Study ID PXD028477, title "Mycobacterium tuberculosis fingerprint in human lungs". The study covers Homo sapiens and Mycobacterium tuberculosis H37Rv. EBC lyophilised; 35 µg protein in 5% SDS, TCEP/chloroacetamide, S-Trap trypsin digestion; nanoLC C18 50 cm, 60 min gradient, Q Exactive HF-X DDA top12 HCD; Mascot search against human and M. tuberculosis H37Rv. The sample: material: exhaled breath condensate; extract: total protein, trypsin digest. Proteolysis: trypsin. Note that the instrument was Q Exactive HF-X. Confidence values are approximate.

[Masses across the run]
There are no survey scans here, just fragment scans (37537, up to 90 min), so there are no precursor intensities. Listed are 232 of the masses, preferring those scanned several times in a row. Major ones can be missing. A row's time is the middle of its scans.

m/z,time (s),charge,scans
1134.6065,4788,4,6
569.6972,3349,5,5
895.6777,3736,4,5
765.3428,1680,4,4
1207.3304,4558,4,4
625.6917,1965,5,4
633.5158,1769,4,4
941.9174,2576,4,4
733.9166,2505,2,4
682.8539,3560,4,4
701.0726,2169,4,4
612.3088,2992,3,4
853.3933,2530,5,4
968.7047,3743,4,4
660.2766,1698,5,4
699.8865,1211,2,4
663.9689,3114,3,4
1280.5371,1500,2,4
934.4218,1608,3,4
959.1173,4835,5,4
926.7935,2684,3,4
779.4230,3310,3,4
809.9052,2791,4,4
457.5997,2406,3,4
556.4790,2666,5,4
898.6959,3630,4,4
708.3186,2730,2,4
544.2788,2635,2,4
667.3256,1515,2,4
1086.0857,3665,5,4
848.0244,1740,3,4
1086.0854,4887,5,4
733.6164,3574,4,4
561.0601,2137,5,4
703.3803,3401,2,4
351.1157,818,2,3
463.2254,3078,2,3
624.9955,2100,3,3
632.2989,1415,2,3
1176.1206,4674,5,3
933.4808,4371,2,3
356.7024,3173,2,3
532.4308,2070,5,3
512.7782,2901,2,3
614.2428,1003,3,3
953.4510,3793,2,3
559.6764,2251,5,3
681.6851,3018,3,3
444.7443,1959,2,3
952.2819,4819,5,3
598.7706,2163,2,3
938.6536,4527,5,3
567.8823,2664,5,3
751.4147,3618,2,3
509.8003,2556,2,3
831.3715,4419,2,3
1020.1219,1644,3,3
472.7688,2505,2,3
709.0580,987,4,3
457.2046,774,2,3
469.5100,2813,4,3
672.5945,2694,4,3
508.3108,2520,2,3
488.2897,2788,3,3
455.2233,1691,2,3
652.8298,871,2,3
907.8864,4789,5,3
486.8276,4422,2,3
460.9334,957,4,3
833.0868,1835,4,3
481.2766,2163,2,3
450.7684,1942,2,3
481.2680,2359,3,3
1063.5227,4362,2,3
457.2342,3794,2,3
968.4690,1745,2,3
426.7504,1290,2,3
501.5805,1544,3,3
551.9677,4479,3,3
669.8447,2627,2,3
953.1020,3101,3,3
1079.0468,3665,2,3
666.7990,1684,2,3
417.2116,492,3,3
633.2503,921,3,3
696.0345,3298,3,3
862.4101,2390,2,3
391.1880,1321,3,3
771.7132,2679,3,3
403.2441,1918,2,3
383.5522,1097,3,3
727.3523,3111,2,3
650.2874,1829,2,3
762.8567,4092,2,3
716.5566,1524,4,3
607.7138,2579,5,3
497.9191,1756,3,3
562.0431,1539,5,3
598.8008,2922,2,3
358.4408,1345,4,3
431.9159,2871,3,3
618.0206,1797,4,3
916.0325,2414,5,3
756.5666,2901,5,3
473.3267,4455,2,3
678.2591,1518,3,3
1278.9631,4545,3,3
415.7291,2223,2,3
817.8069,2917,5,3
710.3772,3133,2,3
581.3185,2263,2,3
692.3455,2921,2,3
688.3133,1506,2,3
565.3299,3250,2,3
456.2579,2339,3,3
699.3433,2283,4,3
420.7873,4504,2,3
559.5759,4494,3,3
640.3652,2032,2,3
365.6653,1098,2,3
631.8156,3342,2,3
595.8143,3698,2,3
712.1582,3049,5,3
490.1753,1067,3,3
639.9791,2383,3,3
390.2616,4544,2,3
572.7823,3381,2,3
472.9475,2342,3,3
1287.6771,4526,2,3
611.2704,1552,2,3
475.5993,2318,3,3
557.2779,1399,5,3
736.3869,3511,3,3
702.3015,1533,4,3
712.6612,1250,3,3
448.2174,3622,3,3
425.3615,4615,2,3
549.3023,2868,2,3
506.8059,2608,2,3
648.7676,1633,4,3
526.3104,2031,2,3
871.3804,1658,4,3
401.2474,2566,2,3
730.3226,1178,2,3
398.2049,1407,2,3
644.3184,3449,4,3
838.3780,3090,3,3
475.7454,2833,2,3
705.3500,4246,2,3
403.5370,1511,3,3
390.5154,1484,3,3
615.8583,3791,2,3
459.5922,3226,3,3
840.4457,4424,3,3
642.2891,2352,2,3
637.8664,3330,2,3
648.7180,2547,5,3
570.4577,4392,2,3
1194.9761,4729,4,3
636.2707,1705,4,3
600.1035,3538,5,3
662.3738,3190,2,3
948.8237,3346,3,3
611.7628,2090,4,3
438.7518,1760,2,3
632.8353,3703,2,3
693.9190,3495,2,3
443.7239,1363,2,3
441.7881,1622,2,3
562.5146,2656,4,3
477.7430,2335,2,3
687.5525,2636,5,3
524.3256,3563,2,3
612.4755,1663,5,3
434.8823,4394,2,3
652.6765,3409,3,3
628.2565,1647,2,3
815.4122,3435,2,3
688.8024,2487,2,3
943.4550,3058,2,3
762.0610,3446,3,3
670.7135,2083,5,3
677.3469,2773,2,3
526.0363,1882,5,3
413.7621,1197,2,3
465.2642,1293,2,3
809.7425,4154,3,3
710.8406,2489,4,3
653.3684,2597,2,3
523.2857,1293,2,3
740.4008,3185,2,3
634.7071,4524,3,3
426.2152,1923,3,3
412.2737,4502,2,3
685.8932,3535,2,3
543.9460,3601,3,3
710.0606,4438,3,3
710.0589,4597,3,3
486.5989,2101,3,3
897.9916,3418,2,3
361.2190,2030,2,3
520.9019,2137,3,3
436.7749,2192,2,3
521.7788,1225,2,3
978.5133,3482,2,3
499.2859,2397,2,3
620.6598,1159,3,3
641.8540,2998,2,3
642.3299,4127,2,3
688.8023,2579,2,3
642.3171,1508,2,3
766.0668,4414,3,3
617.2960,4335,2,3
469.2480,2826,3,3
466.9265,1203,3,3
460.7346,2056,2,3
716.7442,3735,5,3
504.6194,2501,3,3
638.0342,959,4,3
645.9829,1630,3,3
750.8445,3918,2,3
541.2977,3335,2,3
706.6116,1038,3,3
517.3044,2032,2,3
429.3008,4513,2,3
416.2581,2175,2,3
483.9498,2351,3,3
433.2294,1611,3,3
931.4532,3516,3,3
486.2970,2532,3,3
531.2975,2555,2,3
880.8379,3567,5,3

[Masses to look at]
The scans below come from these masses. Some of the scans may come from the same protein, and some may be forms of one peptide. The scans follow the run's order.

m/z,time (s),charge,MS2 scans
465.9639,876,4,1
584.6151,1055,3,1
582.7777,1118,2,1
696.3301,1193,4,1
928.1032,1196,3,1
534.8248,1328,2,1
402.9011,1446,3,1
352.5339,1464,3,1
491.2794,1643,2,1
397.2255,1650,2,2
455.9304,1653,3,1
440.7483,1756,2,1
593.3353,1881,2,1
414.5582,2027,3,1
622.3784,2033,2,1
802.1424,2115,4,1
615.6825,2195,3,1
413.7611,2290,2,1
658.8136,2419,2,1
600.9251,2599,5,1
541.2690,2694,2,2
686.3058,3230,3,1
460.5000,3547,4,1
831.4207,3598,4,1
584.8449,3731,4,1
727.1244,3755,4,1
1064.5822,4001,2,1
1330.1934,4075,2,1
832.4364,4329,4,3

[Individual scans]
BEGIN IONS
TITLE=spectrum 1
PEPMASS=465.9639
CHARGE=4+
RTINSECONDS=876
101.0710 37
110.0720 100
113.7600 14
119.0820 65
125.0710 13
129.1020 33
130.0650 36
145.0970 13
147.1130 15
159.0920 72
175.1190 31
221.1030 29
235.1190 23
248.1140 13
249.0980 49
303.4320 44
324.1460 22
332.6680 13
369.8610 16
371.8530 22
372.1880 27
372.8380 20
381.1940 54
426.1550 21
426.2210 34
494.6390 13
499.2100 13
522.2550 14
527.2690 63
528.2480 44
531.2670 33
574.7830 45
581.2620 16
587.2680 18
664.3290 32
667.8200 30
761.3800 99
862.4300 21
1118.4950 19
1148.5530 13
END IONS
Suggested sequence: TC(cam)QHWSAQTPHTHNR
How sure: very high, 99%
Protein: Plasminogen (PLG, P00747)
Matched peaks:
101.0710 immonium Q
110.0720 immonium H
159.0920 immonium W
175.1190 y1
235.1190 int. PH
324.1460 int. HW
332.6680 y5++
372.1880 y6-H2O++
381.1940 y6++
426.1550 int. C(cam)QH
426.2210 y3
522.2550 y9-H2O++
527.2690 y4
531.2670 y9++
574.7830 y10++
587.2680 y14+++
664.3290 y5
667.8200 y11++
761.3800 y6
862.4300 y7
1148.5530 y10

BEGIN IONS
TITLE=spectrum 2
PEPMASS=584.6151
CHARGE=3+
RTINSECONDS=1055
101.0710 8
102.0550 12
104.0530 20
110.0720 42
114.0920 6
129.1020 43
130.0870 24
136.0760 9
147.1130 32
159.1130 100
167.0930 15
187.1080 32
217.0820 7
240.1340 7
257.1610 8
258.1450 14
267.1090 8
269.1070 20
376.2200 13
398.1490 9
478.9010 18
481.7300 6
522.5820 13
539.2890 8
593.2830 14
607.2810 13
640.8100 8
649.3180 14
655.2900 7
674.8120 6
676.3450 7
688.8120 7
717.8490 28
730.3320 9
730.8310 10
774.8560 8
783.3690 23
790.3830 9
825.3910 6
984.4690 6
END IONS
Suggested sequence: SHEC(cam)KEC(cam)GKIFTQK
How sure: very low, 15%
Lower-ranked matches: LLDH(cam)MQNTPGFMYK (very low, 15%); (cam)-LLDHMQNTPGFMYK (very low, 10%); LLDHM(cam)QNTPGFMYK (very low, 10%)
Matched peaks, taking the likeliest candidate:
101.0710 immonium Q
102.0550 immonium E
110.0720 immonium H
129.1020 y1-H2O
130.0870 y1-NH3
147.1130 y1
257.1610 y2-H2O
258.1450 y2-NH3
376.2200 y3
688.8120 b11++
730.3320 b12-H2O++
730.8310 b12-NH3++

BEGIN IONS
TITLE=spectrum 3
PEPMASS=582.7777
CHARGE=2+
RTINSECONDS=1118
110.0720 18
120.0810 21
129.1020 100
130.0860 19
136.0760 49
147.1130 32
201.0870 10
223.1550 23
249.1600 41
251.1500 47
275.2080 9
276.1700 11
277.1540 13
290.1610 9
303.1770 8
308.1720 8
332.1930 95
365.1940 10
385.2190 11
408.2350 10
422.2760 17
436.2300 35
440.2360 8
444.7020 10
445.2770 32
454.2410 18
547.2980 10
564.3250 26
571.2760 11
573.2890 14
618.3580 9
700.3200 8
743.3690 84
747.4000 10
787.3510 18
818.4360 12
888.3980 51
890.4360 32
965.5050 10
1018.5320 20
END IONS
Suggested sequence: YLTSEMHGAR
How sure: very high, 99%
Protein: von Willebrand factor (VWF, P04275)
Matched peaks:
110.0720 immonium H
136.0760 immonium Y
249.1600 a2
277.1540 b2
303.1770 y3
440.2360 y4
444.7020 y8++
571.2760 y5
700.3200 y6
787.3510 y7
888.3980 y8

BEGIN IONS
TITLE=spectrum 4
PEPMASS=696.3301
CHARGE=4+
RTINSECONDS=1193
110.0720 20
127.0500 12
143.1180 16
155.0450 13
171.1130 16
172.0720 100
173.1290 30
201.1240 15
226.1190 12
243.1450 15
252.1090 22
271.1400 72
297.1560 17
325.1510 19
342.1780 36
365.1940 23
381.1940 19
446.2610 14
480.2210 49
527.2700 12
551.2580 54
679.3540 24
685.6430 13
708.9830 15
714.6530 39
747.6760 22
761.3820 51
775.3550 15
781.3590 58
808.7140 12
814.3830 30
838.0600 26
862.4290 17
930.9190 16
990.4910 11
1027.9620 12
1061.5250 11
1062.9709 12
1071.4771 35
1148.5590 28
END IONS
Against scan 1, this peptide measures about 921.46 Da heavier. The peaks in common include that scan's y4, y6, y6++, y7 and y10.
Suggested sequence: GNVAVTVSGHTC(cam)QHWSAQTPHTHNR
How sure: very high, 99%
Protein: Plasminogen (PLG, P00747)
Matched peaks:
110.0720 immonium H
143.1180 int. VA-CO
155.0450 b2-NH3
171.1130 int. VA
172.0720 b2
173.1290 int. VT-CO
201.1240 int. VT
243.1450 a3
252.1090 int. HN
271.1400 b3
325.1510 b4-NH3
342.1780 b4
381.1940 y6++
527.2700 y4
685.6430 y17+++
714.6530 y18+++
747.6760 y19+++
761.3820 y6
781.3590 y20+++
814.3830 y21+++
838.0600 y22+++
862.4290 y7
930.9190 y15++
990.4910 y8
1027.9620 y17++
1061.5250 y9
1062.9709 y18-NH3++
1071.4771 y18++
1148.5590 y10

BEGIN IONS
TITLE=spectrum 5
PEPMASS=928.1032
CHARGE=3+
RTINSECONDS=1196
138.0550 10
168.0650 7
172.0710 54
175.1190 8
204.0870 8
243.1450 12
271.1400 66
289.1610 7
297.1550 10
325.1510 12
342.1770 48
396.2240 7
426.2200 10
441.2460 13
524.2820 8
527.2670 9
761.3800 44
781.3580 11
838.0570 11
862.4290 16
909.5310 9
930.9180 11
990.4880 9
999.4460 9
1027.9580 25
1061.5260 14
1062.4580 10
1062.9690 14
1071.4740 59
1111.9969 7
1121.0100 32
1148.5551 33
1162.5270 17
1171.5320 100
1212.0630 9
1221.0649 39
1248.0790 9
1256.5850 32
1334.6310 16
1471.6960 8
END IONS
Same neutral mass as scan 4, at another charge and at about the same time. Recurring here: scan 4's y7, y8, y9, y10, y15++, y17++, y18++ and y22+++.
Suggested sequence: GNVAVTVSGHTC(cam)QHWSAQTPHTHNR
How sure: very high, 99%
Protein: Plasminogen (PLG, P00747)
Matched peaks:
172.0710 b2
175.1190 y1
243.1450 a3
271.1400 b3
289.1610 y2
325.1510 b4-NH3
342.1770 b4
426.2200 y3
441.2460 b5
524.2820 b6-H2O
527.2670 y4
761.3800 y6
838.0570 y22+++
862.4290 y7
930.9180 y15++
990.4880 y8
999.4460 y16++
1027.9580 y17++
1061.5260 y9
1062.9690 y18-NH3++
1071.4740 y18++
1111.9969 y19-H2O++
1121.0100 y19++
1148.5551 y10
1162.5270 y20-H2O++
1171.5320 y20++
1212.0630 y21-H2O++
1221.0649 y21++
1248.0790 y22-NH3++
1256.5850 y22++
1334.6310 y11
1471.6960 y12

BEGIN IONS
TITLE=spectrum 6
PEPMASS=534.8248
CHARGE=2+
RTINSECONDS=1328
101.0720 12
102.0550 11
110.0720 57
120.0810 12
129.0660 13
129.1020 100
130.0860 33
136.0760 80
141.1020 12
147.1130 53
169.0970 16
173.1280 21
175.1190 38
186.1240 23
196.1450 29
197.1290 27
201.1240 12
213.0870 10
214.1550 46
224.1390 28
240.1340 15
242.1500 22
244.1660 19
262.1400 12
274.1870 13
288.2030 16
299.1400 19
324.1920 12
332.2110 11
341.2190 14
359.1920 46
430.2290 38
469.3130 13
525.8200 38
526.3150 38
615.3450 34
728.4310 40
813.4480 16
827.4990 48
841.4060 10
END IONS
Suggested sequence: QLVLK(cam)APDK
How sure: high, 90%
Protein: Alpha-1-antichymotrypsin (SERPINA3, P01011)
Matched peaks:
101.0720 a1
129.1020 y1-H2O
130.0860 y1-NH3
141.1020 int. AP-CO
147.1130 y1
169.0970 int. AP
213.0870 int. PD
214.1550 a2
224.1390 b2-H2O
242.1500 b2
262.1400 y2
324.1920 b3-NH3
341.2190 b3
359.1920 y3
430.2290 y4
469.3130 int. VLK(cam)A
525.8200 p-H2O++
526.3150 p-NH3++
615.3450 y5
728.4310 y6
827.4990 y7

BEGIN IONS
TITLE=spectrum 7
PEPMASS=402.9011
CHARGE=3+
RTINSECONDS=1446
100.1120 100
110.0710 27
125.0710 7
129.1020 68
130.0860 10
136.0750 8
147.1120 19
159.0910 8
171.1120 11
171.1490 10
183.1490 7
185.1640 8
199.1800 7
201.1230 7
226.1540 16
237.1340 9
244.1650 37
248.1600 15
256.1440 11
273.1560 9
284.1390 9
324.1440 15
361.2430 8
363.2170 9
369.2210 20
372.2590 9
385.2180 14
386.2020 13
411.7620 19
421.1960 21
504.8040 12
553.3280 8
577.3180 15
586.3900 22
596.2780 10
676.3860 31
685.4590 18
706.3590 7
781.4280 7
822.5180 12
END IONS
Suggested sequence: TPWHVTIKPK
How sure: high, 90%
Protein: Complement C2 (C2, P06681)
Matched peaks:
110.0710 immonium H
129.1020 y1-H2O
130.0860 y1-NH3
147.1120 y1
159.0910 immonium W
171.1120 a2
226.1540 y2-H2O
244.1650 y2
369.2210 y9+++
372.2590 y3
411.7620 y7++
421.1960 int. PWH
504.8040 y8++
553.3280 y9++
586.3900 y5
685.4590 y6
822.5180 y7

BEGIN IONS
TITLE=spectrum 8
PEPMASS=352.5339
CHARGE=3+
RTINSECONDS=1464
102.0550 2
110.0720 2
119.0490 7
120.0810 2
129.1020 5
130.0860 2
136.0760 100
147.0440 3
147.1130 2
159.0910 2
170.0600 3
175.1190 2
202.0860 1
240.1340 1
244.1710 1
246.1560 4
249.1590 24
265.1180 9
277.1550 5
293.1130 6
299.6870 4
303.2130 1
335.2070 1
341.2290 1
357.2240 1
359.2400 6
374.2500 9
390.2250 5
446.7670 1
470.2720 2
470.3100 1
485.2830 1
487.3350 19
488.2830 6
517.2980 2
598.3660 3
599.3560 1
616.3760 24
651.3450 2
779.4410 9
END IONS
Suggested sequence: KYLYEIAR
How sure: high, 90%
Protein: Albumin (ALB, P02768)
Matched peaks:
102.0550 immonium E
136.0760 immonium Y
175.1190 y1
246.1560 y2
249.1590 int. YL-CO
265.1180 int. YE-CO
277.1550 int. YL
293.1130 int. YE
341.2290 y3-H2O
359.2400 y3
470.2720 y4-H2O
488.2830 y4
651.3450 y5

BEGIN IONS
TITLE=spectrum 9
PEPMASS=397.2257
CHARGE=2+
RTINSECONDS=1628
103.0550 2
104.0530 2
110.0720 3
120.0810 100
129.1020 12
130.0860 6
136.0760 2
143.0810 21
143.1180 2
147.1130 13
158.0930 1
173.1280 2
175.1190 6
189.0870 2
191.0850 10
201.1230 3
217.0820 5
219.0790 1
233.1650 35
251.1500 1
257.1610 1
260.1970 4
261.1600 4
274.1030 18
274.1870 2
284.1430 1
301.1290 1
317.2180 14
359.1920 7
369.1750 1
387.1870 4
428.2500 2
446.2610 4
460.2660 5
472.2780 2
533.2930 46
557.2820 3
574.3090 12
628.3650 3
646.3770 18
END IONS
Suggested sequence: FLSEGLK
How sure: very high, 99%
Protein: Alpha-1-antitrypsin (SERPINA1, P01009)
Matched peaks:
120.0810 immonium F
129.1020 y1-H2O
130.0860 y1-NH3
147.1130 y1
173.1280 int. LS-CO
189.0870 int. SE-CO
201.1230 int. LS
217.0820 int. SE
233.1650 a2
260.1970 y2
261.1600 b2
274.1030 int. SEG
317.2180 y3
387.1870 int. LSEG
428.2500 y4-H2O
446.2610 y4
533.2930 y5
628.3650 y6-H2O
646.3770 y6

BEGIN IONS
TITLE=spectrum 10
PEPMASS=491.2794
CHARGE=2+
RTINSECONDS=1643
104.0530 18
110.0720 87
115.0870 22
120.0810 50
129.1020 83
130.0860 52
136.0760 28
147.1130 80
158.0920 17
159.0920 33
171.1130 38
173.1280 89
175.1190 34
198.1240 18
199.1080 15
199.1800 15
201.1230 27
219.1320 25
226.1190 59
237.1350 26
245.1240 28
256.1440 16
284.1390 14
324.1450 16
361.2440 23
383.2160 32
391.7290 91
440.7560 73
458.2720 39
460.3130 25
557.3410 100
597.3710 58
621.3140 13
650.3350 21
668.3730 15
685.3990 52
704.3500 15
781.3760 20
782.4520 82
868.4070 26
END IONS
Against scan 7, this peptide measures about 225.14 Da lighter. Shared peaks include scan 7's y1. Shifted by that mass, divided by the ion's charge: scan 7's y5 to 361.2440 (y3 here), y6 to 460.3130 (y4 here), y7 to 597.3710 (y5 here), y9++ to 440.7560 (y7++ here).
Suggested sequence: TPWHVTIK
How sure: very high, 99%
Protein: Complement C2 (C2, P06681)
Matched peaks:
110.0720 immonium H
129.1020 y1-H2O
130.0860 y1-NH3
147.1130 y1
159.0920 immonium W
171.1130 a2
199.1080 b2
361.2440 y3
440.7560 y7++
460.3130 y4
597.3710 y5
621.3140 b5
704.3500 b6-H2O

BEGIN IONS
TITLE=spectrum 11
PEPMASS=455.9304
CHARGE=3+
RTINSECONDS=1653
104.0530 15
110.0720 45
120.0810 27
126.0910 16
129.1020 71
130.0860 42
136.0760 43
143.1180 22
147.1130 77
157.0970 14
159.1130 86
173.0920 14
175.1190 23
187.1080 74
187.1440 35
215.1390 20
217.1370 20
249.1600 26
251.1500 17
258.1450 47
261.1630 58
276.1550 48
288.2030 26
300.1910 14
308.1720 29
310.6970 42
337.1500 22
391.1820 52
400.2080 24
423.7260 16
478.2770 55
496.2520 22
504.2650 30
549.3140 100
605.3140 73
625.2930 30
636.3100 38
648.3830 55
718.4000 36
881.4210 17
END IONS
Suggested sequence: AVHK(ac)AVLTIDEK
How sure: high, 90%
Protein: Alpha-1-antitrypsin (SERPINA1, P01009)
Matched peaks:
110.0720 immonium H
126.0910 immonium K(ac)-NH3
129.1020 y1-H2O
130.0860 y1-NH3
143.1180 a2
147.1130 y1
187.1440 int. LT-CO
215.1390 int. LT
258.1450 y2-H2O
276.1550 y2
308.1720 b3
391.1820 y3
478.2770 b4
504.2650 y4
549.3140 b5
605.3140 y5
648.3830 b6
718.4000 y6

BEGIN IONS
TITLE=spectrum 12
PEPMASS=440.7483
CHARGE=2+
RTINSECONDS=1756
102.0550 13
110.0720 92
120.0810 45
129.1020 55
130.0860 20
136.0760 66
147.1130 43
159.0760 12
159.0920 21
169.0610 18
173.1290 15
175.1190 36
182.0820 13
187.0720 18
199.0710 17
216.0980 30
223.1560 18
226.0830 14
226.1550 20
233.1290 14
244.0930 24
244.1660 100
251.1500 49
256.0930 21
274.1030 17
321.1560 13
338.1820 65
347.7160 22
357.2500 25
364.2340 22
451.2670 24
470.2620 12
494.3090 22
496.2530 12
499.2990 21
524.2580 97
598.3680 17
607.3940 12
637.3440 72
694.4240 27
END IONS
Suggested sequence: (fo)-SASLHLPK
How sure: high, 90%
Protein: Alpha-1-antitrypsin (SERPINA1, P01009)
Matched peaks:
110.0720 immonium H
129.1020 y1-H2O
130.0860 y1-NH3
147.1130 y1
159.0760 a2
169.0610 b2-H2O
187.0720 b2
226.1550 y2-H2O
244.1660 y2
256.0930 b3-H2O
274.1030 b3
338.1820 int. SLH
347.7160 y6++
357.2500 y3
364.2340 int. LHL
451.2670 int. SLHL
494.3090 y4
607.3940 y5
694.4240 y6

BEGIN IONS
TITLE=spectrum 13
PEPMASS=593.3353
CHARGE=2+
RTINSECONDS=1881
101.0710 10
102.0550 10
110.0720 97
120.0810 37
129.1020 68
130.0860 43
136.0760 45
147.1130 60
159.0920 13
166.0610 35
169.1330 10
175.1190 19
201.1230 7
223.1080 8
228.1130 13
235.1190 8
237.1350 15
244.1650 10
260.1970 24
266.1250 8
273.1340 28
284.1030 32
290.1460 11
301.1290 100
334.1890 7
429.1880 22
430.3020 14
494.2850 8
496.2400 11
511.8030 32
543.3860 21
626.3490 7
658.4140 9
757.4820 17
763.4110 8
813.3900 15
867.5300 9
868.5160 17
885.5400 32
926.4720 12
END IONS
Suggested sequence: YHQVDIGLIK
How sure: very high, 99%
Protein: Haptoglobin-related protein (HPR, P00739)
Matched peaks:
101.0710 immonium Q
110.0720 immonium H
129.1020 y1-H2O
130.0860 y1-NH3
136.0760 immonium Y
147.1130 y1
260.1970 y2
266.1250 int. HQ
273.1340 a2
301.1290 b2
429.1880 b3
430.3020 y4
511.8030 y9++
543.3860 y5
658.4140 y6
757.4820 y7
813.3900 b7
867.5300 y8-H2O
868.5160 y8-NH3
885.5400 y8
926.4720 b8

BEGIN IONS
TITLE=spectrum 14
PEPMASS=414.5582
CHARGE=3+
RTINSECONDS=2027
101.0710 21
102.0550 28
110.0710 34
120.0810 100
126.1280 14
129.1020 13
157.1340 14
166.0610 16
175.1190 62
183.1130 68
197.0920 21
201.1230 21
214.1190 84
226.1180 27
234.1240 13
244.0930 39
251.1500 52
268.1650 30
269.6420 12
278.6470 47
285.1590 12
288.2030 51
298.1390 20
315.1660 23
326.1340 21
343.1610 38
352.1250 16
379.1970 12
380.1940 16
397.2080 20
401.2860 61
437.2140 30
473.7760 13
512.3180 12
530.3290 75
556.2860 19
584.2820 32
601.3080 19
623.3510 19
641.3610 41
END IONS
Suggested sequence: IHEGFQELLR
How sure: very high, 99%
Protein: Alpha-1-antitrypsin (SERPINA1, P01009)
Matched peaks:
101.0710 immonium Q
102.0550 immonium E
110.0710 immonium H
120.0810 immonium F
175.1190 y1
251.1500 b2
288.2030 y2
380.1940 b3
401.2860 y3
437.2140 b4
512.3180 y4-H2O
530.3290 y4
556.2860 a5
584.2820 b5
641.3610 y5-NH3

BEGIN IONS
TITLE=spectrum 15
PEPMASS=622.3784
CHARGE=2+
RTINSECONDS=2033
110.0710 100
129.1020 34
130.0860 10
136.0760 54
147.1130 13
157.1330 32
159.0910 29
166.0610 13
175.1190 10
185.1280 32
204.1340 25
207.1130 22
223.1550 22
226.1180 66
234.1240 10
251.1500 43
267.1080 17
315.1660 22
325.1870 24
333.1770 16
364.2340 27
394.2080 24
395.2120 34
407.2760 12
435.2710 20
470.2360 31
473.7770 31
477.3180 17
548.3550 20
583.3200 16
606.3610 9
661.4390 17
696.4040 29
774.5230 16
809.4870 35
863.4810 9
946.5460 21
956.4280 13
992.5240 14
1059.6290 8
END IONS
Suggested sequence: ALLHLLLHEGK
How sure: very high, 99%
Protein: Complement C4-B (C4B, P0C0L5) (or a close relative)
Matched peaks:
110.0710 immonium H
129.1020 y1-H2O
130.0860 y1-NH3
147.1130 y1
157.1330 a2
185.1280 b2
204.1340 y2
223.1550 int. LH-CO
251.1500 int. LH
267.1080 int. HE
315.1660 y3-H2O
333.1770 y3
364.2340 int. LLH
407.2760 a4
435.2710 b4
470.2360 y4
473.7770 y8++
477.3180 int. LLHL
548.3550 b5
583.3200 y5
661.4390 b6
696.4040 y6
774.5230 b7
809.4870 y7
946.5460 y8
1059.6290 y9

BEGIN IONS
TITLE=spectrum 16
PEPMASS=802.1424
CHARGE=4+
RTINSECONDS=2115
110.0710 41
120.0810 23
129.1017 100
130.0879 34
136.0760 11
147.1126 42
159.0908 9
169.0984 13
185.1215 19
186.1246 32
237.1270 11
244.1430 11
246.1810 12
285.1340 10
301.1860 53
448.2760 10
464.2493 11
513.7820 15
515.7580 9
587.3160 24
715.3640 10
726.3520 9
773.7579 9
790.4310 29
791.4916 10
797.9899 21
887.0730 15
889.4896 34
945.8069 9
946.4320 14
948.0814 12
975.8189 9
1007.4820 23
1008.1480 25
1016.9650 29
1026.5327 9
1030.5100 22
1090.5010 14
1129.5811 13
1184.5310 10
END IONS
Suggested sequence: GKWERPFEVK(cam)DTEEEDFHVDQVTTVK
How sure: moderate, 75%
Protein: Alpha-1-antitrypsin (SERPINA1, P01009), if the peptide is right
Matched peaks:
110.0710 immonium H
120.0810 immonium F
129.1017 y1-H2O
130.0879 y1-NH3
147.1126 y1
159.0908 immonium W
169.0984 b2-NH3
186.1246 b2
246.1810 y2
285.1340 int. FH
448.2760 y4
513.7820 y9++
515.7580 b8++
587.3160 y10++
715.3640 b11++
790.4310 y7
887.0730 b21+++
889.4896 y8
946.4320 y16++
1007.4820 y24+++
1016.9650 b16++
1030.5100 b8
1090.5010 b17++
1129.5811 b9

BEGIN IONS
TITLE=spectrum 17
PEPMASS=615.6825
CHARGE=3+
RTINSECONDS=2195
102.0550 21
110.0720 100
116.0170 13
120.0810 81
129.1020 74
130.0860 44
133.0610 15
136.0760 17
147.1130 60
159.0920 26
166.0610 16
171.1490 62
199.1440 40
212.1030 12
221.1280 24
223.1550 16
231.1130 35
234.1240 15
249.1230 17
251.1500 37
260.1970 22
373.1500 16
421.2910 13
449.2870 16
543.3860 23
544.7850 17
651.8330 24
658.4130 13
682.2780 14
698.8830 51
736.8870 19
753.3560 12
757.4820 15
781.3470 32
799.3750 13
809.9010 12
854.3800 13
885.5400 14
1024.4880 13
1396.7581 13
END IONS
Against scan 13, the neutral mass is about 659.37 Da heavier. Recurring here: that scan's y1, y2, y5, y6, y7 and y8.
Suggested sequence: VVLHPNYHQVDIGLIK
How sure: very high, 99%
Protein: Haptoglobin-related protein (HPR, P00739)
Matched peaks:
110.0720 immonium H
129.1020 y1-H2O
130.0860 y1-NH3
136.0760 immonium Y
147.1130 y1
171.1490 a2
199.1440 b2
212.1030 int. PN
223.1550 int. LH-CO
251.1500 int. LH
260.1970 y2
421.2910 a4
449.2870 b4
543.3860 y5
544.7850 b9++
651.8330 b11++
658.4130 y6
698.8830 y12++
736.8870 b13++
757.4820 y7
885.5400 y8
1396.7581 y12

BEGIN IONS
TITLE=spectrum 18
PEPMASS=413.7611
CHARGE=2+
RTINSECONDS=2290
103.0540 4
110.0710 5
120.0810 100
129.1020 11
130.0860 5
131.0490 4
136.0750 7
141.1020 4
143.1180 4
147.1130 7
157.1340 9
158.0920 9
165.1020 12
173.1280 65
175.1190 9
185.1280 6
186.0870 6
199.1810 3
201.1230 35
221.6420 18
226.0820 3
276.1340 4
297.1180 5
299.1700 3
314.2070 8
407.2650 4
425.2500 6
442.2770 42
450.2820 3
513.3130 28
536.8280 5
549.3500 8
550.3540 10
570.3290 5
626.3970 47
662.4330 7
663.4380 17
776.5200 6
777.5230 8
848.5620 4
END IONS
Suggested sequence: SLLAPLGR
How sure: high, 95%
Protein: Insulin-like growth factor-binding protein complex acid labile subunit (IGFALS, P35858)
Matched peaks:
157.1340 int. LA-CO
158.0920 y1-NH3
173.1280 a2
175.1190 y1
185.1280 int. LA
201.1230 b2
221.6420 y4++
314.2070 b3
425.2500 y4-NH3
442.2770 y4
513.3130 y5
626.3970 y6

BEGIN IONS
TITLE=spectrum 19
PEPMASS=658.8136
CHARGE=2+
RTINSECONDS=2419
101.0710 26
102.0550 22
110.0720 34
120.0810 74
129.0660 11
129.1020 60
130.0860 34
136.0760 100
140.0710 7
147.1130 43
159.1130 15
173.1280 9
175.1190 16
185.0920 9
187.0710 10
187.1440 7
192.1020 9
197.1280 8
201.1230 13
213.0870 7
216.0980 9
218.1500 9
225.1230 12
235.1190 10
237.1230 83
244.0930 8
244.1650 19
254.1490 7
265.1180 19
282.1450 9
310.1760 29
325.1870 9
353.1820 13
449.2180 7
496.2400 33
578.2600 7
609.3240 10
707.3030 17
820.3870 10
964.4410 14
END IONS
Suggested sequence: (pyro)-QLGAGSIEEC(cam)AAK
How sure: very high, 99%
Protein: Plasminogen (PLG, P00747)
Matched peaks:
101.0710 immonium Q
102.0550 immonium E
129.1020 y1-H2O
130.0860 y1-NH3
147.1130 y1
197.1280 a2
201.1230 y2-NH3
216.0980 int. AGS
218.1500 y2
225.1230 b2
254.1490 a3
265.1180 b3-NH3
282.1450 b3
325.1870 a4
353.1820 b4
449.2180 y4
578.2600 y5
707.3030 y6
820.3870 y7
964.4410 y9

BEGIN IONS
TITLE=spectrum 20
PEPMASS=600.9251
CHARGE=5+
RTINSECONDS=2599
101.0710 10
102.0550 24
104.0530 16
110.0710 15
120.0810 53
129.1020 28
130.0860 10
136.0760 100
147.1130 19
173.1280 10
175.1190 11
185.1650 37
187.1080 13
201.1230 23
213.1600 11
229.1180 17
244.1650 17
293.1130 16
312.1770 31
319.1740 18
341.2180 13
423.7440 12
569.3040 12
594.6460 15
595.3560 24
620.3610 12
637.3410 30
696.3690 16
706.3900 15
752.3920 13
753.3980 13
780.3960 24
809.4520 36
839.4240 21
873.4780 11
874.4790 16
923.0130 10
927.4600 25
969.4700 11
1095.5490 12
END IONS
Suggested sequence: VLQIEKEGAIHREELVYELNPLDHR
How sure: high, 90%
Protein: Complement C4-B (C4B, P0C0L5) (or a close relative)
Matched peaks:
101.0710 immonium Q
102.0550 immonium E
110.0710 immonium H
136.0760 immonium Y
175.1190 y1
185.1650 a2
213.1600 b2
312.1770 y2
319.1740 y5++
341.2180 b3
637.3410 y5
873.4780 b15++
923.0130 b16++
Likely co-fragmented peptide: VELLHNPAFC(cam)SLATTK/3 at m/z 600.98, with y1 147.1130, b2 229.1180, y6 620.3610, b6 706.3900, y7 780.3960, b8 874.4790, y8 927.4600, y10 1095.5490

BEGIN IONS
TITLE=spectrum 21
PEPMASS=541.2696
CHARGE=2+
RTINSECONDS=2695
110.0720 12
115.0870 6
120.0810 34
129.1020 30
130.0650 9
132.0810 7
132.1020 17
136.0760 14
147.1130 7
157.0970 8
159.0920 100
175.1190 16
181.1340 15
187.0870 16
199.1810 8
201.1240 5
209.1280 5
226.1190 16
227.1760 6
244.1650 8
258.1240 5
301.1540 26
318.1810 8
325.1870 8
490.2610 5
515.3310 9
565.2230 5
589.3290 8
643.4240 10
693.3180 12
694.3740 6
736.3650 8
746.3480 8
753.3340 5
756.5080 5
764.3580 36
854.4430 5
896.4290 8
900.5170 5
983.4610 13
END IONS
Suggested sequence: KADGSYAAWL
How sure: moderate, 75%
Protein: Complement C4-B (C4B, P0C0L5) (or a close relative), if the peptide is right
Matched peaks:
132.1020 y1
136.0760 immonium Y
159.0920 immonium W
318.1810 y2
693.3180 b7
736.3650 a8
746.3480 b8-H2O
764.3580 b8

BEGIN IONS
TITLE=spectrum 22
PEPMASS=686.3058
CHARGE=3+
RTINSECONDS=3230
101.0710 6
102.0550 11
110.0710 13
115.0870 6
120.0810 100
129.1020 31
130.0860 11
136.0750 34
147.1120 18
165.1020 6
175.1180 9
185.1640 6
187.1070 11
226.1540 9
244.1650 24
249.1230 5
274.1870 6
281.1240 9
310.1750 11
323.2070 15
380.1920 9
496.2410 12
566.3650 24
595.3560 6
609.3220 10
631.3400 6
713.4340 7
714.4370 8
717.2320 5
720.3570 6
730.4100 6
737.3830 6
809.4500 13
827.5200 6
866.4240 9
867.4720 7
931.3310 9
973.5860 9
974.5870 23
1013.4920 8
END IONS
Suggested sequence: YGFC(cam)EAADQ(deam)FHVLDEVR
How sure: moderate, 65%
Lower-ranked matches: YGFC(cam)EAADQFHVLDEVR via the M+1 peak (very low, 5%)
Protein: Complement component C8 gamma chain (C8G, P07360), if the peptide is right
Matched peaks, taking the likeliest candidate:
102.0550 immonium E
110.0710 immonium H
120.0810 immonium F
136.0750 immonium Y
175.1180 y1
274.1870 y2
631.3400 y5
730.4100 y6
867.4720 y7

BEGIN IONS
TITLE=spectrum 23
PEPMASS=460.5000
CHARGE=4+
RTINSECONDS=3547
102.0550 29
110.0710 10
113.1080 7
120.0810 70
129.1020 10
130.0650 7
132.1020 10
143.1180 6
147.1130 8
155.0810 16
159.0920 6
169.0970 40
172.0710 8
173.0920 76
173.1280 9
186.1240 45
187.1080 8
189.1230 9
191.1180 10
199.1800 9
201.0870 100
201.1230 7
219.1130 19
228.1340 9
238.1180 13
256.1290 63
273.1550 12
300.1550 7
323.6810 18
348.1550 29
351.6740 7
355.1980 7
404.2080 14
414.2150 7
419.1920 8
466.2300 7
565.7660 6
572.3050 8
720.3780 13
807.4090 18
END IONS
Suggested sequence: unknown

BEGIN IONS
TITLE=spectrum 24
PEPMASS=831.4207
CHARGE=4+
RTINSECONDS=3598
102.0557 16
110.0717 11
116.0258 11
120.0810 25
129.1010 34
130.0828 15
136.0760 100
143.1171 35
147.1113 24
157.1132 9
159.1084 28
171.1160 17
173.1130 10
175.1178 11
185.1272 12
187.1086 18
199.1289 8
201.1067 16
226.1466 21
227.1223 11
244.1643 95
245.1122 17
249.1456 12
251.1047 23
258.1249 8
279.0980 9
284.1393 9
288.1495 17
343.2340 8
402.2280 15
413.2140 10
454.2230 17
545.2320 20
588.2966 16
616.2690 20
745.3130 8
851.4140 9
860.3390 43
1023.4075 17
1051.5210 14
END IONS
Suggested sequence: AVGSGATFSHYYYMILSRGQIVFMNREPK
How sure: low, 60%
Protein: Complement C4-B (C4B, P0C0L5) (or a close relative), if the peptide is right
Matched peaks:
102.0557 immonium E
110.0717 immonium H
120.0810 immonium F
129.1010 y1-H2O
136.0760 immonium Y
143.1171 a2
147.1113 y1
171.1160 b2
187.1086 y3++
244.1643 y2
1051.5210 y27+++

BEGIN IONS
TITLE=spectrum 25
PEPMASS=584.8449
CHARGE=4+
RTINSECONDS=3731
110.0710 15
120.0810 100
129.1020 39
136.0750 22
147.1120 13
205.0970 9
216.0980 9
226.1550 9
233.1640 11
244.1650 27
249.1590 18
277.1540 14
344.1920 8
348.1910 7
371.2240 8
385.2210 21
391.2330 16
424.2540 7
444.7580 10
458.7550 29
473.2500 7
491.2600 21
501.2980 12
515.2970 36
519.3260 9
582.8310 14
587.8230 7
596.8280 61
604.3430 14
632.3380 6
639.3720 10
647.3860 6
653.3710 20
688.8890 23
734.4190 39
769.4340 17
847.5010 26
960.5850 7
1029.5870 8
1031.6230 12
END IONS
Suggested sequence: FGTKVVHFIYIAILSQKFPK
How sure: very high, 99%
Protein: Afamin (AFM, P43652)
Matched peaks:
110.0710 immonium H
120.0810 immonium F
129.1020 y1-H2O
136.0750 immonium Y
147.1120 y1
205.0970 b2
216.0980 int. SQ
226.1550 y2-H2O
244.1650 y2
249.1590 int. IY-CO
277.1540 int. IY
344.1920 int. SQK
348.1910 int. YIA
385.2210 b7++
391.2330 y3
424.2540 y7++
458.7550 b8++
491.2600 int. SQKF
515.2970 b9++
519.3260 y4
587.8230 b10-H2O++
596.8280 b10++
647.3860 y5
653.3710 b11++
688.8890 b12++
734.4190 y6
769.4340 b7
847.5010 y7
960.5850 y8
1029.5870 b9
1031.6230 y9

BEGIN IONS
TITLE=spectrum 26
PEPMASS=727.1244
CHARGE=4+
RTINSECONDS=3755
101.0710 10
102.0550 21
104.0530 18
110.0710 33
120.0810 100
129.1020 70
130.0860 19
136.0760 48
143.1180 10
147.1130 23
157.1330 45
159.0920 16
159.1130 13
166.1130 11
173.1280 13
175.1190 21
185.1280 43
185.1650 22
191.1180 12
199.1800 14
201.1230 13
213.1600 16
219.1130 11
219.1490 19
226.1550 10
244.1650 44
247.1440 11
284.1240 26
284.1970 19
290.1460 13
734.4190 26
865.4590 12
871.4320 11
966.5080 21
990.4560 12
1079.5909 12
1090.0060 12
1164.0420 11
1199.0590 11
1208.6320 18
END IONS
Suggested sequence: none found

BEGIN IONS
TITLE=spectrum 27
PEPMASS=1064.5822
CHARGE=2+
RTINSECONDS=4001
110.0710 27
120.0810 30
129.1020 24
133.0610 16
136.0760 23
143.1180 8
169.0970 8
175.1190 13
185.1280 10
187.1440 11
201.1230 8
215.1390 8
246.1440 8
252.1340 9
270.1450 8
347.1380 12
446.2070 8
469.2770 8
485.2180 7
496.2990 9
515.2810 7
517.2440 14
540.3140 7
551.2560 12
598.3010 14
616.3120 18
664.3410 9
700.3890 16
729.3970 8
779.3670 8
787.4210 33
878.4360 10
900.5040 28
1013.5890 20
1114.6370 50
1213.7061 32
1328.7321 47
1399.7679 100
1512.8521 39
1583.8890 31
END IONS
Suggested sequence: VGLSGMAIADVTLLSGFHALR
How sure: very high, 99%
Protein: Complement C4-B (C4B, P0C0L5) (or a close relative)
Matched peaks:
110.0710 immonium H
120.0810 immonium F
129.1020 a2
175.1190 y1
185.1280 int. AI
187.1440 int. TL-CO
201.1230 int. LS
215.1390 int. TL
347.1380 int. SGMA
496.2990 y4
598.3010 b7-H2O
616.3120 b7
700.3890 y6
729.3970 b8
787.4210 y7
900.5040 y8
1013.5890 y9
1114.6370 y10
1213.7061 y11
1328.7321 y12
1399.7679 y13
1512.8521 y14
1583.8890 y15

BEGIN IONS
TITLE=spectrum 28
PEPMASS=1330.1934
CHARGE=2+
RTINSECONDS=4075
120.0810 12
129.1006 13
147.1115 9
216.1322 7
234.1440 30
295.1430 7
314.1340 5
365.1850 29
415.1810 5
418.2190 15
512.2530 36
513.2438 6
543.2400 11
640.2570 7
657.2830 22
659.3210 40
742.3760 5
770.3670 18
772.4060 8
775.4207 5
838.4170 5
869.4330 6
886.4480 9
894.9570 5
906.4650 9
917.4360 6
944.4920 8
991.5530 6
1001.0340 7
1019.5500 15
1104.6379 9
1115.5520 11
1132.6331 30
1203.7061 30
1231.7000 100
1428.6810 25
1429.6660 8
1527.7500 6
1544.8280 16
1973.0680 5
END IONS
Suggested sequence: FNRPFLMIIVPTDTQNIFFMSK
How sure: very high, 99%
Protein: Alpha-1-antichymotrypsin (SERPINA3, P01011)
Matched peaks:
120.0810 immonium F
129.1006 y1-H2O
147.1115 y1
216.1322 y2-H2O
234.1440 y2
295.1430 int. FF
314.1340 int. PTD
365.1850 y3
415.1810 int. PTDT
418.2190 b3
512.2530 y4
543.2400 int. PTDTQ
657.2830 int. PTDTQN
659.3210 y5
772.4060 y6
775.4207 b6
886.4480 y7
906.4650 b7
944.4920 b16++
991.5530 a8
1001.0340 b17++
1019.5500 b8
1104.6379 a9
1115.5520 y9
1132.6331 b9
1203.7061 a10
1231.7000 b10
1428.6810 y12
1527.7500 y13
1544.8280 b13

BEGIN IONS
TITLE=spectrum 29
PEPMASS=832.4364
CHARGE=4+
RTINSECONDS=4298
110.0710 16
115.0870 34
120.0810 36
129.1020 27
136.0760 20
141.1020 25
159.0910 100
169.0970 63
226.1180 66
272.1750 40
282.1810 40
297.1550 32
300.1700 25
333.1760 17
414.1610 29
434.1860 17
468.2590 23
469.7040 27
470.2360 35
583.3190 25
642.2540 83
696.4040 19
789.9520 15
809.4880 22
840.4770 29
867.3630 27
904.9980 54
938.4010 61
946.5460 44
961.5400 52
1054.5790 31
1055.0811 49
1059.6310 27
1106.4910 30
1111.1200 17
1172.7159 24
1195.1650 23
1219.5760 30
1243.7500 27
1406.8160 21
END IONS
Against scan 15, this peptide measures about 2082.97 Da heavier. Shared peaks include that scan's y3, y4, y5, y6, y7, y8 and y9.
Suggested sequence: NPSDPMPQAPALWIETTAYALLHLLLHEGK
How sure: high, 90%
Lower-ranked matches: PNSDPMPQAPALWIETTAYALLHLLLHEGK (very low, 5%)
Protein: Complement C4-B (C4B, P0C0L5) (or a close relative)
Matched peaks, taking the likeliest candidate:
110.0710 immonium H
129.1020 y1-H2O
136.0760 immonium Y
141.1020 int. AP-CO
159.0910 immonium W
169.0970 int. AP
226.1180 int. PQ
272.1750 int. LW-CO
282.1810 int. PAL
297.1550 int. PQA
300.1700 int. LW
333.1760 y3
414.1610 b4
468.2590 int. PALW
470.2360 y4
583.3190 y5
642.2540 b6
696.4040 y6
789.9520 y14++
809.4880 y7
840.4770 y15++
867.3630 b8
904.9980 y16++
938.4010 b9
946.5460 y8
961.5400 y17++
1054.5790 y18++
1055.0811 y18++ isotope
1059.6310 y9
1106.4910 b11
1111.1200 y19++
1172.7159 y10
1195.1650 y21++
1219.5760 b12
1243.7500 y11
1406.8160 y12

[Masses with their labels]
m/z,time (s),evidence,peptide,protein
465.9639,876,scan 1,TC(cam)QHWSAQTPHTHNR,PLG
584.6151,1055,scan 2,SHEC(cam)KEC(cam)GKIFTQK (only a guess),-
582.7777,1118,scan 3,YLTSEMHGAR,VWF
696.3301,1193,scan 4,GNVAVTVSGHTC(cam)QHWSAQTPHTHNR,PLG
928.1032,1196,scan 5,GNVAVTVSGHTC(cam)QHWSAQTPHTHNR,PLG
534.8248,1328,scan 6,QLVLK(cam)APDK,SERPINA3
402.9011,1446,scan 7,TPWHVTIKPK,C2
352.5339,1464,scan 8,KYLYEIAR,ALB
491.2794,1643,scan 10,TPWHVTIK,C2
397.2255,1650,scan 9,FLSEGLK,SERPINA1
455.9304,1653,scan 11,AVHK(ac)AVLTIDEK,SERPINA1
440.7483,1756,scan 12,(fo)-SASLHLPK,SERPINA1
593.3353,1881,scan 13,YHQVDIGLIK,HPR
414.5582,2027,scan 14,IHEGFQELLR,SERPINA1
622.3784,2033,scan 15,ALLHLLLHEGK,C4B (or a close relative)
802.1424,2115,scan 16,GKWERPFEVK(cam)DTEEEDFHVDQVTTVK (uncertain),"SERPINA1, if the peptide is right"
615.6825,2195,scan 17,VVLHPNYHQVDIGLIK,HPR
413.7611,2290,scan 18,SLLAPLGR,IGFALS
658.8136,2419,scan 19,(pyro)-QLGAGSIEEC(cam)AAK,PLG
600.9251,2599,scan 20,VLQIEKEGAIHREELVYELNPLDHR,C4B (or a close relative)
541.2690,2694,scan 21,KADGSYAAWL (uncertain),"C4B (or a close relative), if the peptide is right"
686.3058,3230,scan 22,YGFC(cam)EAADQ(deam)FHVLDEVR (uncertain),"C8G, if the peptide is right"
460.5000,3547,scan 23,unknown,-
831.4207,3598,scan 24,AVGSGATFSHYYYMILSRGQIVFMNREPK (uncertain),"C4B (or a close relative), if the peptide is right"
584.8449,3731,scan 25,FGTKVVHFIYIAILSQKFPK,AFM
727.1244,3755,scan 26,unknown,-
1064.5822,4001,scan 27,VGLSGMAIADVTLLSGFHALR,C4B (or a close relative)
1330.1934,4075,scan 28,FNRPFLMIIVPTDTQNIFFMSK,SERPINA3
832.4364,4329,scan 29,NPSDPMPQAPALWIETTAYALLHLLLHEGK,C4B (or a close relative)

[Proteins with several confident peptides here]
- Scans 1, 4, 5 and 19: 3 peptides of Plasminogen (PLG, P00747). These scans cover residues 40-52 and 285-309 of its 810 residues.
- Scans 6 and 28: 2 peptides of Alpha-1-antichymotrypsin (SERPINA3, P01011). These scans cover residues 63-71 and 395-416 of its 423 residues.
- Scans 7 and 10: 2 peptides of Complement C2 (C2, P06681). These scans cover residues 478-487 of its 752 residues.
- Scans 9, 11, 12 and 14: 4 peptides of Alpha-1-antitrypsin (SERPINA1, P01009). These scans cover residues 116-125, 143-149, 307-314 and 356-367 of its 418 residues. Scan 16 may belong here too.
- Scans 13 and 17: 2 peptides of Haptoglobin-related protein (HPR, P00739). These scans cover residues 178-193 of its 348 residues.
- Scans 15, 20, 27 and 29: 4 peptides of Complement C4-B (C4B, P0C0L5). These scans cover residues 930-954, 1249-1278 and 1478-1498 of its 1744 residues. Each could also come from a close relative. Scans 21 and 24 may belong here too.